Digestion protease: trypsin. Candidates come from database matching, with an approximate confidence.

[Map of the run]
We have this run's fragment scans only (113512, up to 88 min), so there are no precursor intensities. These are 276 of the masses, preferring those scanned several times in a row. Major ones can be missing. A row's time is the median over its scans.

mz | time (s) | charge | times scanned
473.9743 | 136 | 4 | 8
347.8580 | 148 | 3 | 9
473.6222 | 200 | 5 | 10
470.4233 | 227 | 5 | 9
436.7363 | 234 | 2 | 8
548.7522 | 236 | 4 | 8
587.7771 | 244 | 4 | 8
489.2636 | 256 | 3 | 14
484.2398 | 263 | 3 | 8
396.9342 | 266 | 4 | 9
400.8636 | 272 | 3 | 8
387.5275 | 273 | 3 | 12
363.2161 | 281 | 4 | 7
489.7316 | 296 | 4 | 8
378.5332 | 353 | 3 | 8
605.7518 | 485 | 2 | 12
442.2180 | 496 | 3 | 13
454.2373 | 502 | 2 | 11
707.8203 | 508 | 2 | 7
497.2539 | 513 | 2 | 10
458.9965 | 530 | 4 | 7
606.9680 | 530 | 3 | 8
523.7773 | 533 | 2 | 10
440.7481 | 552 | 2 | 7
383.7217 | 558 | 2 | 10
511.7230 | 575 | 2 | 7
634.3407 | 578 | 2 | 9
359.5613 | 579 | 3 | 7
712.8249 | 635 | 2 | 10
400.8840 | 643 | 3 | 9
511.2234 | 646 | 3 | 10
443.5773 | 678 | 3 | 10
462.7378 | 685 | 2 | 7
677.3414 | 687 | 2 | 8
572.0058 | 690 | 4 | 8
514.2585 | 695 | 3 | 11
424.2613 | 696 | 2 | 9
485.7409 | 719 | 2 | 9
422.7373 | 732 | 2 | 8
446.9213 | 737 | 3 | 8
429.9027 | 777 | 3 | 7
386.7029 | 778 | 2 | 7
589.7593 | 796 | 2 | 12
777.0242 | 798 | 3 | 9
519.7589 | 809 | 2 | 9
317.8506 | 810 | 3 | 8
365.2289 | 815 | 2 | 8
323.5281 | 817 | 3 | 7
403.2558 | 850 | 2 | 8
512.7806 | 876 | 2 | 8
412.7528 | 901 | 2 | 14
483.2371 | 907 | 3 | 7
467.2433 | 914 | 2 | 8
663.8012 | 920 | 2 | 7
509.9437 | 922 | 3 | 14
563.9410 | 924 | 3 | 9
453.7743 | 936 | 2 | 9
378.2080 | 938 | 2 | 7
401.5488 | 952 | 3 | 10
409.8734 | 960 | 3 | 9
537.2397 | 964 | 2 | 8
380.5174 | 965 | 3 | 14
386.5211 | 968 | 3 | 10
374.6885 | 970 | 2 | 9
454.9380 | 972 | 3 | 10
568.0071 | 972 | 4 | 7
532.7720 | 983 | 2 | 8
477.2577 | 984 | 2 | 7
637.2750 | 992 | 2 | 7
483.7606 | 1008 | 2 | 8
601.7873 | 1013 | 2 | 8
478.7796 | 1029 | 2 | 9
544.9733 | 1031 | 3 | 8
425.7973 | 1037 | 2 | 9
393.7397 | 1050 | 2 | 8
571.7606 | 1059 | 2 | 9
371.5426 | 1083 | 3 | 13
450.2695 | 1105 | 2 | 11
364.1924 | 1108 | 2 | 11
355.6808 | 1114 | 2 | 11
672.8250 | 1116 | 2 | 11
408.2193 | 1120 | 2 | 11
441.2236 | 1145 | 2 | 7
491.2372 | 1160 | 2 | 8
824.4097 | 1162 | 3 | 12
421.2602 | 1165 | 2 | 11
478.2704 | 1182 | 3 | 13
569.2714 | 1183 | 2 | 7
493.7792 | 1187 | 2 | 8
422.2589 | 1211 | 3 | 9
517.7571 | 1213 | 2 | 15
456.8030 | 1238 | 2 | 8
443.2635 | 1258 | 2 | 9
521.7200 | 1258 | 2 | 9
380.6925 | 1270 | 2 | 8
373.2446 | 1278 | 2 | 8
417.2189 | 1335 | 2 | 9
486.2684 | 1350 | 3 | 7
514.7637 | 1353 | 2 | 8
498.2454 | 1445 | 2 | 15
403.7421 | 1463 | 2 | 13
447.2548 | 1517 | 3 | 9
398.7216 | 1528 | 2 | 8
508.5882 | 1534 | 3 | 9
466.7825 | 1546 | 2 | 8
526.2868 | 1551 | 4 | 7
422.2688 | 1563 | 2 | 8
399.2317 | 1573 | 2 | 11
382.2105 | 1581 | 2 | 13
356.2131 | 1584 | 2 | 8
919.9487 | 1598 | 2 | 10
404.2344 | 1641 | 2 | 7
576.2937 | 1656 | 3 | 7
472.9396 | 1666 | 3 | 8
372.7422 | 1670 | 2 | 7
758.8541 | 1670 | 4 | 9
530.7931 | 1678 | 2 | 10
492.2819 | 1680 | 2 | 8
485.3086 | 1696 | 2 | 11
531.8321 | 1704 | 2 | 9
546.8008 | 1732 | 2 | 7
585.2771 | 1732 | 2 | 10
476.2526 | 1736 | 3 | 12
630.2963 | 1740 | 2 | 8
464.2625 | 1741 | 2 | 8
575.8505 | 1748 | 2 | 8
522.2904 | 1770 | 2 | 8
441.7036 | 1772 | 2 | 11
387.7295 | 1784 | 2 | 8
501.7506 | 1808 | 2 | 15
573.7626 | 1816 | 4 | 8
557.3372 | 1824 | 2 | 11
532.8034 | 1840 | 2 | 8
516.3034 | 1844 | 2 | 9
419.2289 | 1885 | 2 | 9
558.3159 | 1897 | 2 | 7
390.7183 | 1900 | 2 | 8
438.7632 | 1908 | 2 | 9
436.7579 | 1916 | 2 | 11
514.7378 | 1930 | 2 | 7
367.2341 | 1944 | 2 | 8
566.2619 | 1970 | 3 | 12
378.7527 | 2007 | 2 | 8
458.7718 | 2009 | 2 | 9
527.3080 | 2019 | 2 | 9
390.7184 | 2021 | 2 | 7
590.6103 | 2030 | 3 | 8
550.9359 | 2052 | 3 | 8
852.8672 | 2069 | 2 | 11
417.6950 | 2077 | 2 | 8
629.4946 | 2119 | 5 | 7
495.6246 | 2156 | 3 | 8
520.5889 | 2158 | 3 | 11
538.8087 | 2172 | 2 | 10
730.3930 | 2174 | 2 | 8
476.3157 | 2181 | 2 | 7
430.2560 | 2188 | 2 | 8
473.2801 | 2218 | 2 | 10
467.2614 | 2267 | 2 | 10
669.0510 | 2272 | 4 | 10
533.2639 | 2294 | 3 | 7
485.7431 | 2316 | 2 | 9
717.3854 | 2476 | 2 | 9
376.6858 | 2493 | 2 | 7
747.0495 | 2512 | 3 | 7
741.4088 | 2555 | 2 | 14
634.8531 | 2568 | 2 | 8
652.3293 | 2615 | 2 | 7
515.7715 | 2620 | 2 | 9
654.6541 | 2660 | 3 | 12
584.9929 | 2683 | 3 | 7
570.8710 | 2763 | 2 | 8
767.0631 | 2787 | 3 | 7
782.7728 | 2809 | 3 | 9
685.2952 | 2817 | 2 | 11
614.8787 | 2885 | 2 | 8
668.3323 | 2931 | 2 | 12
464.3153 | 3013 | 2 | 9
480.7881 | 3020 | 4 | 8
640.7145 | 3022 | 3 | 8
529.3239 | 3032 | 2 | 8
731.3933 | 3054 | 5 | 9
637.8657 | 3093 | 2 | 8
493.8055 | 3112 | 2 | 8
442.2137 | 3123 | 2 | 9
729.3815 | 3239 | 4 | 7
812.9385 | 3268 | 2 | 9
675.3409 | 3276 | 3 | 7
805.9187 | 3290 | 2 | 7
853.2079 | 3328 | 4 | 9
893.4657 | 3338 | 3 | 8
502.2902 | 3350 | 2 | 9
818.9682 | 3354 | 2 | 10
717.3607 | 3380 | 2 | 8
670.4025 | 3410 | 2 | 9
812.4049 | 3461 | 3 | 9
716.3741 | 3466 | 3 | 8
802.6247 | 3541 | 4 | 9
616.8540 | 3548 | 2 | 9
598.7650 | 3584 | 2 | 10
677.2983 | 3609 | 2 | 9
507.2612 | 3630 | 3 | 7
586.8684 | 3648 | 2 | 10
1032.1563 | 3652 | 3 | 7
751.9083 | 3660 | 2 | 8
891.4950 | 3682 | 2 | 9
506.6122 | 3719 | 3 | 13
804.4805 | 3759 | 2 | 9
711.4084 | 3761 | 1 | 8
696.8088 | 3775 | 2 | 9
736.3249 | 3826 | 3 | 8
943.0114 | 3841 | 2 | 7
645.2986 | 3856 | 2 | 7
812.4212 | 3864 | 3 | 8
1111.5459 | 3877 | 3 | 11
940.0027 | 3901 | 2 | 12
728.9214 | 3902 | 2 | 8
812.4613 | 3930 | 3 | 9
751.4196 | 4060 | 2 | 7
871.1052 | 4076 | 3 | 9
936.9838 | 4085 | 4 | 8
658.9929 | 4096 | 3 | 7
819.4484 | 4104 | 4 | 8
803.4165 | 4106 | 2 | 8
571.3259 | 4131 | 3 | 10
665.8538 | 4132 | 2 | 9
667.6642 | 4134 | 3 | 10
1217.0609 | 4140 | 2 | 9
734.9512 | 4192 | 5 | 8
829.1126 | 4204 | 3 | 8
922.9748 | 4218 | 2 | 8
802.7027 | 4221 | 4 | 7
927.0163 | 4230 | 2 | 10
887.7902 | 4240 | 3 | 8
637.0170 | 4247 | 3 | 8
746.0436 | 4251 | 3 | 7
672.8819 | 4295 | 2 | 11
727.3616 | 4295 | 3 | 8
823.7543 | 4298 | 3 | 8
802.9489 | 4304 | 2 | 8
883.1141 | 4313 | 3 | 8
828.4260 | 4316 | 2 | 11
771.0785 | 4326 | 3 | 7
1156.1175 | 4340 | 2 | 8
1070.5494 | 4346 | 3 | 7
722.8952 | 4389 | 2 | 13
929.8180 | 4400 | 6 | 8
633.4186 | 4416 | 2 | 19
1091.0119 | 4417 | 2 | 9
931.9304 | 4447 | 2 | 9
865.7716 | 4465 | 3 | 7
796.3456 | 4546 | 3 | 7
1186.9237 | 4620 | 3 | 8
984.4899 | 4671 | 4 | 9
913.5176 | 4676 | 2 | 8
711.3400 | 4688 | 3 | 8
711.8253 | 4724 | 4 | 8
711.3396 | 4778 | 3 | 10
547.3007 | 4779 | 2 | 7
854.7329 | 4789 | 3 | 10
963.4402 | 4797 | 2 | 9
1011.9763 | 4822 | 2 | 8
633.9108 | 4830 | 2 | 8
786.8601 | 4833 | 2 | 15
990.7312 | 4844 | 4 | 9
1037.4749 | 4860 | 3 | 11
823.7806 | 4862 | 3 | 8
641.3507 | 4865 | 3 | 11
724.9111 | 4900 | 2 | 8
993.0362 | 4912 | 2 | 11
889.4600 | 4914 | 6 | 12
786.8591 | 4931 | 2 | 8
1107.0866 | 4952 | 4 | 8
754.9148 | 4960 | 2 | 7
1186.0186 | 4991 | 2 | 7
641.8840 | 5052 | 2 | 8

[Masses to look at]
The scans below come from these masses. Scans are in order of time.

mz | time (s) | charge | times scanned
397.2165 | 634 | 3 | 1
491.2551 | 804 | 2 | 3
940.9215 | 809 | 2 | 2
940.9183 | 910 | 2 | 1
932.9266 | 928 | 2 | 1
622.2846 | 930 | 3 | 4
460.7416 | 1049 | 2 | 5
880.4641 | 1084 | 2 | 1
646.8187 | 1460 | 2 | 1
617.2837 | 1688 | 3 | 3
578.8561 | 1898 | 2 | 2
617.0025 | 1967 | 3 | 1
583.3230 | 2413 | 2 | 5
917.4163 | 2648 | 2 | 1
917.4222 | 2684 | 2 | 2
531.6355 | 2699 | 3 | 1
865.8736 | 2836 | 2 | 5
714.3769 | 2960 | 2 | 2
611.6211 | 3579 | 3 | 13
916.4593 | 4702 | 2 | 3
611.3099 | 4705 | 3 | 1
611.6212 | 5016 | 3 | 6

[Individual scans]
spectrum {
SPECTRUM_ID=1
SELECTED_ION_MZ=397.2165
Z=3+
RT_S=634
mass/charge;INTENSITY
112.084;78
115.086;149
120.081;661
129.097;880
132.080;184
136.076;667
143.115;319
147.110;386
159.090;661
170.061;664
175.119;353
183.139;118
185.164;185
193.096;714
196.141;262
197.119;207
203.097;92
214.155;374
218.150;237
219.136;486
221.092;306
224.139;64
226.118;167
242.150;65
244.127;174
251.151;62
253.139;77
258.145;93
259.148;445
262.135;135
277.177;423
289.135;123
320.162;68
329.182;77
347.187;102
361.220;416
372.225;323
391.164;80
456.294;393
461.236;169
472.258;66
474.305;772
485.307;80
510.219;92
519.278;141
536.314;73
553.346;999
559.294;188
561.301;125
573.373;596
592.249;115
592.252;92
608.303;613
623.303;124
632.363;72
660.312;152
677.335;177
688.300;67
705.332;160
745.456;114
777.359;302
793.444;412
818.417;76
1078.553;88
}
Assignments:
147.11,y1 +K
372.23,y3 +PQ
485.31,y4 +I
592.25,b6
705.33,b7 +I
818.42,b8 +I
258.15,y2-NH3
688.30,b7-NH3
677.34,a7
Peptide: PGEHNGIIPQK, probability 40%

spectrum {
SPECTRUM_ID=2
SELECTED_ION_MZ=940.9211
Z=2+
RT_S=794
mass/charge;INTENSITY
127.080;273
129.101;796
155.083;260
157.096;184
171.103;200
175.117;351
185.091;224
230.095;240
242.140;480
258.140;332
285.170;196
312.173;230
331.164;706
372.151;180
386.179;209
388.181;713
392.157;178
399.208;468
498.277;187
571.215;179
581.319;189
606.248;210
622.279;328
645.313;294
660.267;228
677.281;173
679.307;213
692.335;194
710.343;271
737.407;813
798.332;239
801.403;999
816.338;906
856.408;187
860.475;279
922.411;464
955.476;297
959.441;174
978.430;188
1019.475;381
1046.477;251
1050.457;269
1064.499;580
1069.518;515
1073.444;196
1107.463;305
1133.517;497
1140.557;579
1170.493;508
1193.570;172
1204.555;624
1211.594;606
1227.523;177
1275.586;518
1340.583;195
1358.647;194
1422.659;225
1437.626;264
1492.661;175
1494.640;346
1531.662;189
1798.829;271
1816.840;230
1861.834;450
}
Assignments:
175.12,y1 +R
312.17,y2 +H
399.21,y3 +S
498.28,y4 +V
645.31,y5 +M(ox)
801.40,y7 +GV
1019.48,y8 +W(diox)
1133.52,y9 +N
1204.56,y10 +A
1275.59,y11 +A
1422.66,y12 +F
372.15,b4
606.25,b6 +SF
677.28,b7 +A
737.41,y7-CH4SO
955.48,y8-CH4SO
1069.52,y9-CH4SO
1140.56,y10-CH4SO
1211.59,y11-CH4SO
1492.66,y13-NH3
660.27,b7-NH3
Peptide: AANDSFAANW(diox)GVM(ox)VSHR, probability 90%

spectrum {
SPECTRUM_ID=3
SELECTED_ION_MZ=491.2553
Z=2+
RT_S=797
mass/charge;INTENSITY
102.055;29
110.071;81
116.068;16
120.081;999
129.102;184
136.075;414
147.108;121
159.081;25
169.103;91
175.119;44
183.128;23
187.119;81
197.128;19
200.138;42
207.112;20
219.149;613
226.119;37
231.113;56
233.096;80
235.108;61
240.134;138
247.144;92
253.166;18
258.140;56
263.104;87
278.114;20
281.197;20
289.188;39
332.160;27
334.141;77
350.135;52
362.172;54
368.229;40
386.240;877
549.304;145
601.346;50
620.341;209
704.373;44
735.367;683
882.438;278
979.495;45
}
Assignments:
289.19,y3 +AAK
386.24,y4 +P
549.30,y5 +Y
620.34,y6 +A
735.37,y7 +D
882.44,y8 +F
247.14,b2 +VF
362.17,b3 +D
129.10,y1-H2O
200.14,y2-H2O
368.23,y4-H2O
219.15,a2
207.11,internal-AY-CO
235.11,internal-AY
240.13,internal-PAA
263.10,internal-FD
332.16,internal-AYP
334.14,internal-FDA
350.14,internal-DAY
120.08,immonium F
136.08,immonium Y
Peptide: VFDAYPAAK, probability 99%

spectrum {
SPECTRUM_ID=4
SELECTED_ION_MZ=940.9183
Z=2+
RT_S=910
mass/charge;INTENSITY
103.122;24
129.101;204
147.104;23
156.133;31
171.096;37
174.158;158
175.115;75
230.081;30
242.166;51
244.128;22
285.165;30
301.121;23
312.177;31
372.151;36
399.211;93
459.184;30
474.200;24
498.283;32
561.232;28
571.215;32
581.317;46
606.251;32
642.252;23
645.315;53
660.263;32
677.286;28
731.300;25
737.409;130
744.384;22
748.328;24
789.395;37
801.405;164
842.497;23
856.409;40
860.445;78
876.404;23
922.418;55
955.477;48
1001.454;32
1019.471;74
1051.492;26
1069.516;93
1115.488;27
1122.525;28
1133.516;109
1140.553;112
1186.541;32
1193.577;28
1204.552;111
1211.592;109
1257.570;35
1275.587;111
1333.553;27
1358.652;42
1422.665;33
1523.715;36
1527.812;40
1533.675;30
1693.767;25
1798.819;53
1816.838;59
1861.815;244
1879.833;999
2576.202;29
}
Same precursor as scan 2, but 2 min later. Recurring here: that scan's y4, y5, y7, y8, y9, y10, y11 and y12.
Assignments:
312.18,y2 +HR
399.21,y3 +S
498.28,y4 +V
645.32,y5 +M(ox)
744.38,y6 +V
801.41,y7 +G
1019.47,y8 +W(diox)
1133.52,y9 +N
1204.55,y10 +A
1275.59,y11 +A
1422.67,y12 +F
372.15,b4
459.18,b5 +S
606.25,b6 +F
677.29,b7 +A
748.33,b8 +A
581.32,y5-CH4SO
737.41,y7-CH4SO
955.48,y8-CH4SO
1001.45,y8-H2O
1069.52,y9-CH4SO
1140.55,y10-CH4SO
1186.54,y10-H2O
1211.59,y11-CH4SO
1257.57,y11-H2O
1358.65,y12-CH4SO
660.26,b7-NH3
731.30,b8-NH3
Peptide: AANDSFAANW(diox)GVM(ox)VSHR, probability 90%

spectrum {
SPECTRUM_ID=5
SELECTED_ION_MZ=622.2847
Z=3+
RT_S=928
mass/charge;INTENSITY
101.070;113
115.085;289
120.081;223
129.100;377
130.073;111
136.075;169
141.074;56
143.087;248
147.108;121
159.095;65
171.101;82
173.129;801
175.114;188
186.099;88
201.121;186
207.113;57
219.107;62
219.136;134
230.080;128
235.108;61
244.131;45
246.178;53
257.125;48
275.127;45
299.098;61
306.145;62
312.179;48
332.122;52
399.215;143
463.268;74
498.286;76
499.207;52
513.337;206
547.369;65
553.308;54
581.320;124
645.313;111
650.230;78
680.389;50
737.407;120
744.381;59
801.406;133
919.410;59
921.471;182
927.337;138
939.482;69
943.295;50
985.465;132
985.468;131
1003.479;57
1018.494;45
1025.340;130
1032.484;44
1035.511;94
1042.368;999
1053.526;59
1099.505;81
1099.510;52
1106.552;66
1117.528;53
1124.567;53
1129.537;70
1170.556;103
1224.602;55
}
Compared with scan 4, this peptide measures about 15.99 Da lighter. Recurring here: scan 4's y2, y3, y4, y5, y6 and y7. Shifted by that mass: that scan's y8 to 1003.48, y9 to 1117.53.
Assignments:
312.18,y2 +HR
399.22,y3 +S
498.29,y4 +V
645.31,y5 +M(ox)
744.38,y6 +V
801.41,y7 +G
1003.48,y8 +W(ox)
1117.53,y9 +N
257.13,b3 +AAN
581.32,y5-CH4SO
680.39,y6-CH4SO
737.41,y7-CH4SO
939.48,y8-CH4SO
985.47,y8-H2O
1053.53,y9-CH4SO
1099.51,y9-H2O
1124.57,y10-CH4SO
1170.56,y10-H2O
115.09,a2
120.08,immonium F
Peptide: AANDSFAANW(ox)GVM(ox)VSHR, probability 90%

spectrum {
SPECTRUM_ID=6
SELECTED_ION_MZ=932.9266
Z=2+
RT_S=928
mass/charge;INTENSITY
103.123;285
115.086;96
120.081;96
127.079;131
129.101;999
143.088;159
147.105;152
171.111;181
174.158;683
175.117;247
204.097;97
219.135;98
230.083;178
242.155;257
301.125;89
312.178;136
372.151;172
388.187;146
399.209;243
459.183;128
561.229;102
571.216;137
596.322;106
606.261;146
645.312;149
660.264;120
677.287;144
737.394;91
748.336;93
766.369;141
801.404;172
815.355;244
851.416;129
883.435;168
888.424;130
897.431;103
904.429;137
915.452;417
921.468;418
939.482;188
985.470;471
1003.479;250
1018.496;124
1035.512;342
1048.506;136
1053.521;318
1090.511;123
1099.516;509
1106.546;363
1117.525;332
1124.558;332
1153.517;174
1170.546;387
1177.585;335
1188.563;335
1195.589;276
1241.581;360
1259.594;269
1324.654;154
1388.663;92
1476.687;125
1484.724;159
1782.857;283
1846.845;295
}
Same neutral mass as scan 5, in a different charge state and at about the same time. Shared peaks include that scan's y2, y3, y5, y7, y8 and y9.
Assignments:
175.12,y1 +R
312.18,y2 +H
399.21,y3 +S
645.31,y5 +M(ox)V
801.40,y7 +GV
1003.48,y8 +W(ox)
1117.53,y9 +N
1188.56,y10 +A
1259.59,y11 +A
372.15,b4
459.18,b5 +S
677.29,b7 +FA
939.48,y8-CH4SO
985.47,y8-H2O
1053.52,y9-CH4SO
1099.52,y9-H2O
1124.56,y10-CH4SO
1170.55,y10-H2O
1195.59,y11-CH4SO
1241.58,y11-H2O
1388.66,y12-H2O
660.26,b7-NH3
115.09,a2
120.08,immonium F
Peptide: AANDSFAANW(ox)GVM(ox)VSHR, probability 90%

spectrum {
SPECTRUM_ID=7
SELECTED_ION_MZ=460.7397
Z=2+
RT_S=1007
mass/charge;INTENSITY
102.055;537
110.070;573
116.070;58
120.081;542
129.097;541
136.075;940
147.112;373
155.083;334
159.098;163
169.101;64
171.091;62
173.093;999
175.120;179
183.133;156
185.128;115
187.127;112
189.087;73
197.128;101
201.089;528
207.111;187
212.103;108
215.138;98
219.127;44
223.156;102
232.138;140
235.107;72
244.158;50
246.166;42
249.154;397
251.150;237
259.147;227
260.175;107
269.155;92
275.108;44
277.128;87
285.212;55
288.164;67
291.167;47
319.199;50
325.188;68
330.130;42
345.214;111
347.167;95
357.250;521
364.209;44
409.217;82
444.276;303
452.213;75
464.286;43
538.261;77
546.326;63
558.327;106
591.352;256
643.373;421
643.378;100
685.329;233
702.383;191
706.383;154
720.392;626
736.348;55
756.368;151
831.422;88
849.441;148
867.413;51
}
Assignments:
147.11,y1 +K
357.25,y3 +PL
444.28,y4 +S
591.35,y5 +F
720.39,y6 +E
849.44,y7 +E
201.09,b2 +AE
330.13,b3 +E
702.38,y6-H2O
831.42,y7-H2O
756.37,b7-H2O
173.09,a2
102.06,immonium E
120.08,immonium F
Peptide: AEEFSPLK, probability 99%

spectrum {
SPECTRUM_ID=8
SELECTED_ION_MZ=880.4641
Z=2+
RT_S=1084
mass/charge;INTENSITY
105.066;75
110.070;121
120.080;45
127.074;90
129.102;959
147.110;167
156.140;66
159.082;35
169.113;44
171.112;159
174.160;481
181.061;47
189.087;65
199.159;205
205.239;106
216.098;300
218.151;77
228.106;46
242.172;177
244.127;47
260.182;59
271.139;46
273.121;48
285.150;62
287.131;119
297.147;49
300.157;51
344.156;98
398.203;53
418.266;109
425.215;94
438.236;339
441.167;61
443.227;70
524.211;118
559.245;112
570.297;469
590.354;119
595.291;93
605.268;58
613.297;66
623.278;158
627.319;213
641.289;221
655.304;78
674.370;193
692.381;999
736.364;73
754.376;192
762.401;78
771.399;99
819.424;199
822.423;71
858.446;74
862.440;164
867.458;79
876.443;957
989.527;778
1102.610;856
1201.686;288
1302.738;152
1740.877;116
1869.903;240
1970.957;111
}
Assignments:
218.15,y2 +AK
418.27,y4 +TV
590.35,y6 +TA
762.40,y8 +GD
819.42,y9 +G
876.44,y10 +G
989.53,y11 +I
1102.61,y12 +I
1201.69,y13 +V
1302.74,y14 +T
216.10,b2 +SQ
287.13,b3 +A
344.16,b4 +G
559.25,b6 +NT
771.40,b8 +VI
129.10,y1-H2O
441.17,b5-NH3
641.29,b7-NH3
754.38,b8-NH3
867.46,b9-NH3
171.11,internal-IG
273.12,internal-GNT
Peptide: SQAGNTVIIGGGDTATVAK, probability 99%

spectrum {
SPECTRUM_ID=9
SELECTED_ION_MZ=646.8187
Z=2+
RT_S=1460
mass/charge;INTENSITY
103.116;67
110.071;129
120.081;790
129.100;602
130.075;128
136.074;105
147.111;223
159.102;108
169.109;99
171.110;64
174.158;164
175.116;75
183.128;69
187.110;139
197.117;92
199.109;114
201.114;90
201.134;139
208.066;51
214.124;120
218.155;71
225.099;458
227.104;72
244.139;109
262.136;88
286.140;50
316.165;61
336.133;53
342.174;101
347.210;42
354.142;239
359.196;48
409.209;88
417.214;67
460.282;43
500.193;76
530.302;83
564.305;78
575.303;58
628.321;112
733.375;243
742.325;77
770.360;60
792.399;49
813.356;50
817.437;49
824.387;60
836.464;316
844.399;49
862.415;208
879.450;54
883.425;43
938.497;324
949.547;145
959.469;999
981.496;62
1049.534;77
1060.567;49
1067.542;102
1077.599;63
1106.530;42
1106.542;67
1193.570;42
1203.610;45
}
Assignments:
147.11,y1 +K
262.14,y2 +D
409.21,y3 +F
938.50,y8
1067.54,y9 +E
225.10,b2 +SH
354.14,b3 +E
770.36,b7
883.43,b8 +I
1049.53,y9-H2O
336.13,b3-H2O
417.21,internal-PATF
110.07,immonium H
120.08,immonium F
Peptide: SHEPATFIFDK picked at isotope +1, probability 99%

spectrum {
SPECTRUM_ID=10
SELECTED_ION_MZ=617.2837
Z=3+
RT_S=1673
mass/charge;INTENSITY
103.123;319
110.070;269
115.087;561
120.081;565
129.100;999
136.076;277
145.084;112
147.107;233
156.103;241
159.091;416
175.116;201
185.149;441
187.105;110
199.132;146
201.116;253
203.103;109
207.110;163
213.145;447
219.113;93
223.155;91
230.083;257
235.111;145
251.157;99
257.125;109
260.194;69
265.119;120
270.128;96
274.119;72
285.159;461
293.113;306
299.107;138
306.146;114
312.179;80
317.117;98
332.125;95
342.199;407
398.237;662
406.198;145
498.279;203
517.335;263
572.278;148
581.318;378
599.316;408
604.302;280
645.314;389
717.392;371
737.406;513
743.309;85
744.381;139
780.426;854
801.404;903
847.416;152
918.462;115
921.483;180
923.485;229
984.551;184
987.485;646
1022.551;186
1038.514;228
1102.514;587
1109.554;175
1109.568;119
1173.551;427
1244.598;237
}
Relative to scan 5, this peptide measures about 15.00 Da lighter. Shared peaks include scan 5's b3, y2, y4, y5, y6 and y7. Shifted by that mass: that scan's y9 to 1102.51.
Assignments:
312.18,y2 +HR
498.28,y4 +VS
645.31,y5 +M(ox)
744.38,y6 +V
801.40,y7 +G
987.49,y8 +W
1102.51,y9 +N(deam)
1173.55,y10 +A
1244.60,y11 +A
257.13,b3 +AAN
581.32,y5-CH4SO
737.41,y7-CH4SO
923.49,y8-CH4SO
1038.51,y9-CH4SO
1109.55,y10-CH4SO
115.09,a2
306.15,internal-SFA
110.07,immonium H
120.08,immonium F
159.09,immonium W
Peptide: AANDSFAAN(deam)WGVM(ox)VSHR, probability 99%

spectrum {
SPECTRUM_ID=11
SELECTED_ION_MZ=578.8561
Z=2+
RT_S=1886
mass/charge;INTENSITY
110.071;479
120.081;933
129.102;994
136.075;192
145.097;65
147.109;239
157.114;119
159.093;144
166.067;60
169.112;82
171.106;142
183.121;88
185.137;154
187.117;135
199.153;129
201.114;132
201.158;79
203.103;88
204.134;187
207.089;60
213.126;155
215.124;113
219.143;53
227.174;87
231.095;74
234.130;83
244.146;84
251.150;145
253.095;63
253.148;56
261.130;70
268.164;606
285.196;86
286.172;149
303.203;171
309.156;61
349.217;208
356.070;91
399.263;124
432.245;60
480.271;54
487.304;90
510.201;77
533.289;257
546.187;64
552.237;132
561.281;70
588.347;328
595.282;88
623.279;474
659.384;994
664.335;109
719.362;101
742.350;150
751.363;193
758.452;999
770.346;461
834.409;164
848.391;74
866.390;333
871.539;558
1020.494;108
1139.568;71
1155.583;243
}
Assignments:
487.30,y5
588.35,y6 +T
659.38,y7 +A
758.45,y8 +V
871.54,y9 +L
286.17,b3 +ATI
399.26,b4 +L
268.16,b3-H2O
145.10,a2
Peptide: ATILVATAVAAR, probability 90%

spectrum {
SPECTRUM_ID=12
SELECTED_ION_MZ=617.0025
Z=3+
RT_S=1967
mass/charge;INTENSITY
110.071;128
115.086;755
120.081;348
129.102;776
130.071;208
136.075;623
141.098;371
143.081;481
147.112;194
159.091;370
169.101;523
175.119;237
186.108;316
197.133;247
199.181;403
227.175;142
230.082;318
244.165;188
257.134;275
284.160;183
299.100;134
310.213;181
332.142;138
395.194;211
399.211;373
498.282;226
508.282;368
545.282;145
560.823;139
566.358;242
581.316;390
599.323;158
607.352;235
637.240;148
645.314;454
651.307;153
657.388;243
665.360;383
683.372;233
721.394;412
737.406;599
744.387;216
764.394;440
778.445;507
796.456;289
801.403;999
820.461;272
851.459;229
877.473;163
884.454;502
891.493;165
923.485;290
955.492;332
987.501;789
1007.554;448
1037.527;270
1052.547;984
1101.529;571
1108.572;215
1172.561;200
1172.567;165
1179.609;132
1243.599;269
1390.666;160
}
Assignments:
147.11,y1 +K
395.19,y3 +M(ox)T
508.28,y4 +L
607.35,y5 +V
721.39,y6 +N
884.45,y7 +Y
955.49,y8 +A
1052.55,y9 +P
683.37,b7
796.46,b8 +I
851.46,b16^2
129.10,y1-H2O
657.39,y6-CH4SO
820.46,y7-CH4SO
891.49,y8-CH4SO
665.36,b7-H2O
778.45,b8-H2O
310.21,internal-PVI
136.08,immonium Y
Peptide: ETAGKPVIPAYNVLM(ox)TK picked at isotope +1, probability 99%

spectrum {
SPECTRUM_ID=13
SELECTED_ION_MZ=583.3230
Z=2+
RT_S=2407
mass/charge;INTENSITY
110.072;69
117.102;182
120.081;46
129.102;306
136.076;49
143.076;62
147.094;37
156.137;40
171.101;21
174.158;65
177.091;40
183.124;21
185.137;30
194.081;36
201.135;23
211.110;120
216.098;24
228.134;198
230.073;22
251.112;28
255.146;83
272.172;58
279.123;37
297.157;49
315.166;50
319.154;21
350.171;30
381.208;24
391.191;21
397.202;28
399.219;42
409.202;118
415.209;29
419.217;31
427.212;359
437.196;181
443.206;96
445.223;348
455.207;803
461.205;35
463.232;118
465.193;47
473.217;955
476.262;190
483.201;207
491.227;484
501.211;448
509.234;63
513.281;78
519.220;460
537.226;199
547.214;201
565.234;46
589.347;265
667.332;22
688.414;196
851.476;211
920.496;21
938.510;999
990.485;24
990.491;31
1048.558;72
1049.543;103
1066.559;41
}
Assignments:
272.17,y2 +PR
476.26,y4 +GF
589.35,y5 +L
688.41,y6 +V
851.48,y7 +Y
938.51,y8 +S
228.13,b2 +VQ
315.17,b3 +S
255.15,y2-NH3
920.50,y8-H2O
1048.56,y9-H2O
1049.54,y9-NH3
211.11,b2-NH3
297.16,b3-H2O
461.21,b4-NH3
350.17,internal-SYV
120.08,immonium F
136.08,immonium Y
Peptide: VQSYVLGFPR, probability 99%

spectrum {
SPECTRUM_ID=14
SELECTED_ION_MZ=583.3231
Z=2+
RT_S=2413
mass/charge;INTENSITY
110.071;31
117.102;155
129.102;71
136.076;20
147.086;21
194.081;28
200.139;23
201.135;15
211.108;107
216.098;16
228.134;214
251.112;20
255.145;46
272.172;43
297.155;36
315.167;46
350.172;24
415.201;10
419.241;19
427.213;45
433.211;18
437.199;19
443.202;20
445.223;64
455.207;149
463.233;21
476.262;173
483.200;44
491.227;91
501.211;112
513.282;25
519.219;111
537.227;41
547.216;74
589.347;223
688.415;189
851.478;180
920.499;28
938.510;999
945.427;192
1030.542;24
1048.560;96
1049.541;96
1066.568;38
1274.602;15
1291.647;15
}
The same precursor as scan 13 and at about the same time. The peaks in common include scan 13's b2, b3, y2, y4, y5, y6, y7 and y8.
Assignments:
272.17,y2 +PR
419.24,y3 +F
476.26,y4 +G
589.35,y5 +L
688.42,y6 +V
851.48,y7 +Y
938.51,y8 +S
1066.57,y9 +Q
228.13,b2 +VQ
315.17,b3 +S
255.15,y2-NH3
920.50,y8-H2O
1048.56,y9-H2O
1049.54,y9-NH3
211.11,b2-NH3
297.16,b3-H2O
200.14,a2
216.10,internal-QS
350.17,internal-SYV
136.08,immonium Y
Peptide: VQSYVLGFPR, probability 99%

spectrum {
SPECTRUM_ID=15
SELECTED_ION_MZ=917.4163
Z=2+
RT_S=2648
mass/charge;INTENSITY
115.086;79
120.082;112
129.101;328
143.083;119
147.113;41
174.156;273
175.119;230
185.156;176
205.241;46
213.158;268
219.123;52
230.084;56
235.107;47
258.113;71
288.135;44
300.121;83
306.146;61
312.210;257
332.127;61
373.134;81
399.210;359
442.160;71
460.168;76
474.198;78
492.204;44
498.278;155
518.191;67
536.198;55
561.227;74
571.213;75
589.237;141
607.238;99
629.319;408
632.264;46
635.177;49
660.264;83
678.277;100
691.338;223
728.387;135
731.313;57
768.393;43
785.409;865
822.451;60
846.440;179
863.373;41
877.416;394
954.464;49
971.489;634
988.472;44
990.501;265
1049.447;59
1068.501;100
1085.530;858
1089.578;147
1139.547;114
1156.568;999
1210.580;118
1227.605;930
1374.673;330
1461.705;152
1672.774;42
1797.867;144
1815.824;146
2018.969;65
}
Compared with scan 10, this peptide measures about 16.01 Da lighter. Recurring here: that scan's y4. Moved by the same mass: scan 10's y6 to 728.39, y7 to 785.41, y8 to 971.49.
Assignments:
175.12,y1 +R
399.21,y3 +SH
498.28,y4 +V
629.32,y5 +M
728.39,y6 +V
785.41,y7 +G
971.49,y8 +W
1085.53,y9 +N
1156.57,y10 +A
1227.61,y11 +A
1374.67,y12 +F
1461.71,y13 +S
143.08,b2 +AA
373.13,b4 +N(deam)D
460.17,b5 +S
607.24,b6 +F
678.28,b7 +A
954.46,y8-NH3
1068.50,y9-NH3
1139.55,y10-NH3
1210.58,y11-NH3
442.16,b5-H2O
660.26,b7-H2O
115.09,a2
235.11,internal-SF
288.14,internal-SFA-H2O
306.15,internal-SFA
120.08,immonium F
Peptide: AAN(deam)DSFAANWGVMVSHR, probability 95%

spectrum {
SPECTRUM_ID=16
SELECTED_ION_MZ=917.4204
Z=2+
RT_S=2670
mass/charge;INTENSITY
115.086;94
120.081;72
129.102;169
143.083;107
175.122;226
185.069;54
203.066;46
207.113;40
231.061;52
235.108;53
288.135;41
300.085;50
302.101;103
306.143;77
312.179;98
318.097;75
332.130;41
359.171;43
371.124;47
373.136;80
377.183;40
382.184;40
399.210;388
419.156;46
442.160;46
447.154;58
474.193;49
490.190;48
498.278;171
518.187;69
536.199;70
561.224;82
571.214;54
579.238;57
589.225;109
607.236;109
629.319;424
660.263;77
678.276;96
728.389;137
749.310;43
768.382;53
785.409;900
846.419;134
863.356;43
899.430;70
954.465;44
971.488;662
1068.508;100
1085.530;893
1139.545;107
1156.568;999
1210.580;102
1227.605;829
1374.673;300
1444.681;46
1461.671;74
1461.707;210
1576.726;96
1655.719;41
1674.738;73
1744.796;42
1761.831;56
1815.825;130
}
The same precursor as scan 15 and at about the same time. Recurring here: that scan's y6, y7, y8, y9, y10, y11, y12 and y13.
Assignments:
175.12,y1 +R
312.18,y2 +H
399.21,y3 +S
498.28,y4 +V
629.32,y5 +M
728.39,y6 +V
785.41,y7 +G
971.49,y8 +W
1085.53,y9 +N
1156.57,y10 +A
1227.61,y11 +A
1374.67,y12 +F
1461.71,y13 +S
1576.73,y14 +D
143.08,b2 +AA
373.14,b4 +N(deam)D
607.24,b6 +SF
678.28,b7 +A
749.31,b8 +A
863.36,b9 +N
382.18,y3-NH3
768.38,y7-NH3
954.47,y8-NH3
1068.51,y9-NH3
1139.55,y10-NH3
1210.58,y11-NH3
1444.68,y13-NH3
1674.74,y15-NH3
1744.80,y16-H2O
442.16,b5-H2O
589.23,b6-H2O
660.26,b7-H2O
115.09,a2
579.24,a6
203.07,internal-DS
207.11,internal-SF-CO
231.06,internal-N(deam)D
235.11,internal-SF
288.14,internal-SFA-H2O
302.10,internal-AN(deam)D
306.14,internal-SFA
377.18,internal-SFAA
120.08,immonium F
Peptide: AAN(deam)DSFAANWGVMVSHR, probability 95%

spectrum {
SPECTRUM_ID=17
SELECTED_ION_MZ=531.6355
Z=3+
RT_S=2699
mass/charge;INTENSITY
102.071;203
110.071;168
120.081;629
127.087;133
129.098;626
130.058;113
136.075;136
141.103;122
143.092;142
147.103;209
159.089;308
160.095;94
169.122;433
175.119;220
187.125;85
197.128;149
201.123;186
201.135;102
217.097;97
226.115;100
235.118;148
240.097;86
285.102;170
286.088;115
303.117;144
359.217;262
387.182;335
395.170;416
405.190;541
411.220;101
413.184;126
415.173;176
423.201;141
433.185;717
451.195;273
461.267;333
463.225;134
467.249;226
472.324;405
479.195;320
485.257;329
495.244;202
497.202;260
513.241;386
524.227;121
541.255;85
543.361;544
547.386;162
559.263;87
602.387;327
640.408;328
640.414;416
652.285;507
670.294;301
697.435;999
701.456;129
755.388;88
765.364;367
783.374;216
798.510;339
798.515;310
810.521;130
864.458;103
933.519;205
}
Assignments:
175.12,y1 +R
472.32,y4 +LLA
543.36,y5 +A
640.41,y6 +P
697.44,y7 +G
810.52,y8 +L
670.29,b5
783.37,b6 +L
240.10,b2-H2O
524.23,b4-H2O
652.29,b5-H2O
765.36,b6-H2O
755.39,a6
541.26,internal-QFHQ
110.07,immonium H
120.08,immonium F
Peptide: EQFHQLLGPALLAR, probability 99%

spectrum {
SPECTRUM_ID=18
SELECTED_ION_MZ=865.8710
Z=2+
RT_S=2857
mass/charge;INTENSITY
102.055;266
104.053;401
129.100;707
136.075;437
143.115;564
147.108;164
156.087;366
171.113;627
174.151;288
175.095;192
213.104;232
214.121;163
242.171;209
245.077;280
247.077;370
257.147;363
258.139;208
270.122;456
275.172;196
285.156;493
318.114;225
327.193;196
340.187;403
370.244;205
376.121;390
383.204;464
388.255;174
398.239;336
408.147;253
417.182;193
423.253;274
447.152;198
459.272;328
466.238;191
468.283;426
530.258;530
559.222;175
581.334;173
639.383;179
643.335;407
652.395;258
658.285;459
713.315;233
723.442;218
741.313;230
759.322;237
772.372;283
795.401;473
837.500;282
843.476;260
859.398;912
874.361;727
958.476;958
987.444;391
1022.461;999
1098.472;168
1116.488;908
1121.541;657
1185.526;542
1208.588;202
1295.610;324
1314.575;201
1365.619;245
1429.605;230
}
Assignments:
270.12,y3 +GGH
383.20,y4 +L
643.34,y6 +LM(ox)
772.37,y7 +E
859.40,y8 +S
1022.46,y9 +Y
1185.53,y10 +Y
1314.58,y11 +E
1429.61,y12 +D
171.11,b2 +VA
417.18,b4 +MD
795.40,y8-CH4SO
318.11,internal-AMD
376.12,internal-MDE
102.06,immonium E
104.05,immonium M
136.08,immonium Y
Peptide: VAMDEYYSELM(ox)LGGH, probability 99%

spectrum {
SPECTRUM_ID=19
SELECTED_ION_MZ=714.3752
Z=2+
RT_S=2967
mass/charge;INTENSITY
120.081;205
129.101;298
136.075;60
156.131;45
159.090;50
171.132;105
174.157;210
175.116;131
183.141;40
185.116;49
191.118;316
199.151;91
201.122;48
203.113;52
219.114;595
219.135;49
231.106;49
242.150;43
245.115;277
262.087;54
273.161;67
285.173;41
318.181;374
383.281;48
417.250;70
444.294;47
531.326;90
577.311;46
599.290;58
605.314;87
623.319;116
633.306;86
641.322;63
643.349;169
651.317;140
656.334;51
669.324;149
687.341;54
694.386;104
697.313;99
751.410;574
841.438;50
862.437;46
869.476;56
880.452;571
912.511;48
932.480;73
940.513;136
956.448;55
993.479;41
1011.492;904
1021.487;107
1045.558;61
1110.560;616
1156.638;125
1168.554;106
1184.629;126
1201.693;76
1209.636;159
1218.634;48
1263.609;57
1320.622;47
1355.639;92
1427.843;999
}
Assignments:
175.12,y1 +R
444.29,y4 +GLV
531.33,y5 +S
694.39,y6 +Y
751.41,y7 +G
880.45,y8 +E
1011.49,y9 +M
1110.56,y10 +V
1209.64,y11 +V
605.31,y11^2
219.11,b2 +AF
318.18,b3 +V
417.25,b4 +V
862.44,y8-H2O
993.48,y9-H2O
191.12,a2
120.08,immonium F
136.08,immonium Y
Peptide: AFVVMEGYSGLVR, probability 90%

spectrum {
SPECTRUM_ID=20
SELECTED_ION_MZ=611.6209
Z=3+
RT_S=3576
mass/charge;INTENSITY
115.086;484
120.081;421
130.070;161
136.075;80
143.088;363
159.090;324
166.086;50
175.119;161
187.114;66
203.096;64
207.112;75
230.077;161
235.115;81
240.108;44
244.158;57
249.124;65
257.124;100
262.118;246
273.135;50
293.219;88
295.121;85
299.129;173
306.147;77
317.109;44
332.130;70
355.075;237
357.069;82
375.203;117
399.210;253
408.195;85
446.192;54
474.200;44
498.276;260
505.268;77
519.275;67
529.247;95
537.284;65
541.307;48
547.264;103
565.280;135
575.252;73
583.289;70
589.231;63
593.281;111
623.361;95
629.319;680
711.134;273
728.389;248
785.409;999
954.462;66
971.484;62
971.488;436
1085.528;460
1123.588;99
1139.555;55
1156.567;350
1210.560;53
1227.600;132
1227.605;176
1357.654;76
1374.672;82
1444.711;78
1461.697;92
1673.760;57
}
Against scan 15, this peptide measures about 0.98 Da lighter. Shared peaks include scan 15's y6, y7, y8, y9, y10, y11, y12 and y13.
Assignments:
175.12,y1 +R
399.21,y3 +SH
498.28,y4 +V
629.32,y5 +M
728.39,y6 +V
785.41,y7 +G
971.49,y8 +W
1085.53,y9 +N
1156.57,y10 +A
1227.61,y11 +A
1374.67,y12 +F
1461.70,y13 +S
257.12,b3 +AAN
954.46,y8-NH3
1357.65,y12-NH3
1673.76,y15-NH3
589.23,b6-NH3
115.09,a2
230.08,internal-ND
306.15,internal-SFA
317.11,internal-NDS
120.08,immonium F
159.09,immonium W
Peptide: AANDSFAANWGVMVSHR, probability 99%

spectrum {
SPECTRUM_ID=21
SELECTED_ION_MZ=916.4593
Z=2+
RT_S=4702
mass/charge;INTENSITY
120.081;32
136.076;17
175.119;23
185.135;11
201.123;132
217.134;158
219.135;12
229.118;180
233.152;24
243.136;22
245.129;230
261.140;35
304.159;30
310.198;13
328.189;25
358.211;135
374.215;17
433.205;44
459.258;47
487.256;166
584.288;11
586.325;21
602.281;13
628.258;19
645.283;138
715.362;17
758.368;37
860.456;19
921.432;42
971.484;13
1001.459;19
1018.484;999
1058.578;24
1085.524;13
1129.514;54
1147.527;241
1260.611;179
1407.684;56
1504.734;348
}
Assignments:
175.12,y1 +R
304.16,y2 +E
433.21,y3 +E
645.28,y5 +PD
758.37,y6 +L
921.43,y7 +Y
1018.48,y8 +P
1147.53,y9 +E
1260.61,y10 +L
1407.68,y11 +F
1504.73,y12 +P
229.12,b2 +DL
328.19,b3 +V
628.26,y5-NH3
1001.46,y8-NH3
1129.51,y9-H2O
201.12,a2
217.13,internal-PF-CO
243.14,internal-LE
245.13,internal-PF
358.21,internal-PFL
487.26,internal-PFLE
120.08,immonium F
136.08,immonium Y
Peptide: DLVPFLEPYLPDEER, probability 99%

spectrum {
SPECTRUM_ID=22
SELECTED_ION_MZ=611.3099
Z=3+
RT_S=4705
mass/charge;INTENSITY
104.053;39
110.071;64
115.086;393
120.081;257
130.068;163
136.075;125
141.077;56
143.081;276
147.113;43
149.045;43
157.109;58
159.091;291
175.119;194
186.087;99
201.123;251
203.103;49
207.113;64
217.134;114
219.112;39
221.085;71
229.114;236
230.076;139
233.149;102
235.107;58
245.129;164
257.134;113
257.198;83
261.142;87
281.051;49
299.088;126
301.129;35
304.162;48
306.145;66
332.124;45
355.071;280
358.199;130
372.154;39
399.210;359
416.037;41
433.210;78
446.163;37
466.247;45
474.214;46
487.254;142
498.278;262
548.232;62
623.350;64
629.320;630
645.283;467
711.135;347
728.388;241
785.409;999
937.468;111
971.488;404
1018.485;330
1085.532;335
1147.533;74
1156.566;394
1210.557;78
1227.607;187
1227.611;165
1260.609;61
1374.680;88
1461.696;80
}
The same neutral mass as scan 21, at another charge and at about the same time. Recurring here: scan 21's y1, y2, y3, y5, y8, y9 and y10.
Assignments:
175.12,y1 +R
304.16,y2 +E
433.21,y3 +E
548.23,y4 +D
645.28,y5 +P
1018.49,y8 +PYL
1147.53,y9 +E
1260.61,y10 +L
157.11,y1-H2O
201.12,a2
487.25,internal-PFLE
120.08,immonium F
136.08,immonium Y
Peptide: DLVPFLEPYLPDEER, probability 99%
Likely also present: AANDSFAANWGVMVSHR/3 at m/z 611.62, with b2 143.08, b4 372.15, y3 399.21, y4 498.28, y5 629.32, y6 728.39, y7 785.41, y8 971.49, y9 1085.53, y10 1156.57, y11 1227.61, y12 1374.68

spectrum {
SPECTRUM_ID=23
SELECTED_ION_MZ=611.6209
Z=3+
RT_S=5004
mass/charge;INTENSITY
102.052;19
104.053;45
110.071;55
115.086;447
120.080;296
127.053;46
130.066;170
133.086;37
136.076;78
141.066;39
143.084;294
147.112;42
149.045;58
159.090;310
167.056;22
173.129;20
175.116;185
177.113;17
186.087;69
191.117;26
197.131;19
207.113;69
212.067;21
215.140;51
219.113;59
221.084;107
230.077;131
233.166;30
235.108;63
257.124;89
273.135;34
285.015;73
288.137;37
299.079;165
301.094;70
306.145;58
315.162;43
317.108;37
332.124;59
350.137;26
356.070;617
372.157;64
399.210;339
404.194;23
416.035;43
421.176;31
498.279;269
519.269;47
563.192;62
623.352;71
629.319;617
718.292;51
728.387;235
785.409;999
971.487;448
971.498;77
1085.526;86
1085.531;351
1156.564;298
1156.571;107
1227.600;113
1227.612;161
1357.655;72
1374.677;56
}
The same precursor as scan 20, but 24 min later. Recurring here: scan 20's y5, y6, y7, y8, y9, y10, y11 and y12.
Assignments:
175.12,y1 +R
399.21,y3 +SH
498.28,y4 +V
629.32,y5 +M
315.16,y5^2
728.39,y6 +V
785.41,y7 +G
971.49,y8 +W
1085.53,y9 +N
1156.57,y10 +A
1227.60,y11 +A
1374.68,y12 +F
143.08,b2 +AA
257.12,b3 +N
372.16,b4 +D
1357.66,y12-NH3
115.09,a2
186.09,internal-AN
191.12,internal-FA-CO
207.11,internal-SF-CO
219.11,internal-FA
230.08,internal-ND
235.11,internal-SF
288.14,internal-GVM
306.15,internal-SFA
317.11,internal-NDS
332.12,internal-DSF-H2O
350.14,internal-DSF
404.19,internal-FAAN
104.05,immonium M
110.07,immonium H
120.08,immonium F
159.09,immonium W
Peptide: AANDSFAANWGVMVSHR, probability 99%

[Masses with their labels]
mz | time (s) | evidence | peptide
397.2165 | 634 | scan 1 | PGEHNGIIPQK (only a guess)
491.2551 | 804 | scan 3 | VFDAYPAAK
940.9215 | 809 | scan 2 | AANDSFAANW(diox)GVM(ox)VSHR
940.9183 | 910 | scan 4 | AANDSFAANW(diox)GVM(ox)VSHR
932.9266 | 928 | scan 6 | AANDSFAANW(ox)GVM(ox)VSHR
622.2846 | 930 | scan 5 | AANDSFAANW(ox)GVM(ox)VSHR
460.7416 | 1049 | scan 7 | AEEFSPLK
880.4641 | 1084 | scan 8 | SQAGNTVIIGGGDTATVAK
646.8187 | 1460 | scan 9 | SHEPATFIFDK picked at isotope +1
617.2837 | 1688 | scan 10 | AANDSFAAN(deam)WGVM(ox)VSHR
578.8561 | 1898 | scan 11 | ATILVATAVAAR
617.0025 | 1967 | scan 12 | ETAGKPVIPAYNVLM(ox)TK picked at isotope +1
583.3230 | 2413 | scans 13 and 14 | VQSYVLGFPR
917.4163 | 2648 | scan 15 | AAN(deam)DSFAANWGVMVSHR
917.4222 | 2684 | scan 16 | AAN(deam)DSFAANWGVMVSHR
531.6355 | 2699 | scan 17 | EQFHQLLGPALLAR
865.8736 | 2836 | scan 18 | VAMDEYYSELM(ox)LGGH
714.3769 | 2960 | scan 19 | AFVVMEGYSGLVR
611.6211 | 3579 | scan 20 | AANDSFAANWGVMVSHR
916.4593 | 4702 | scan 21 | DLVPFLEPYLPDEER
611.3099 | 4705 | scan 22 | DLVPFLEPYLPDEER
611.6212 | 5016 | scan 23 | AANDSFAANWGVMVSHR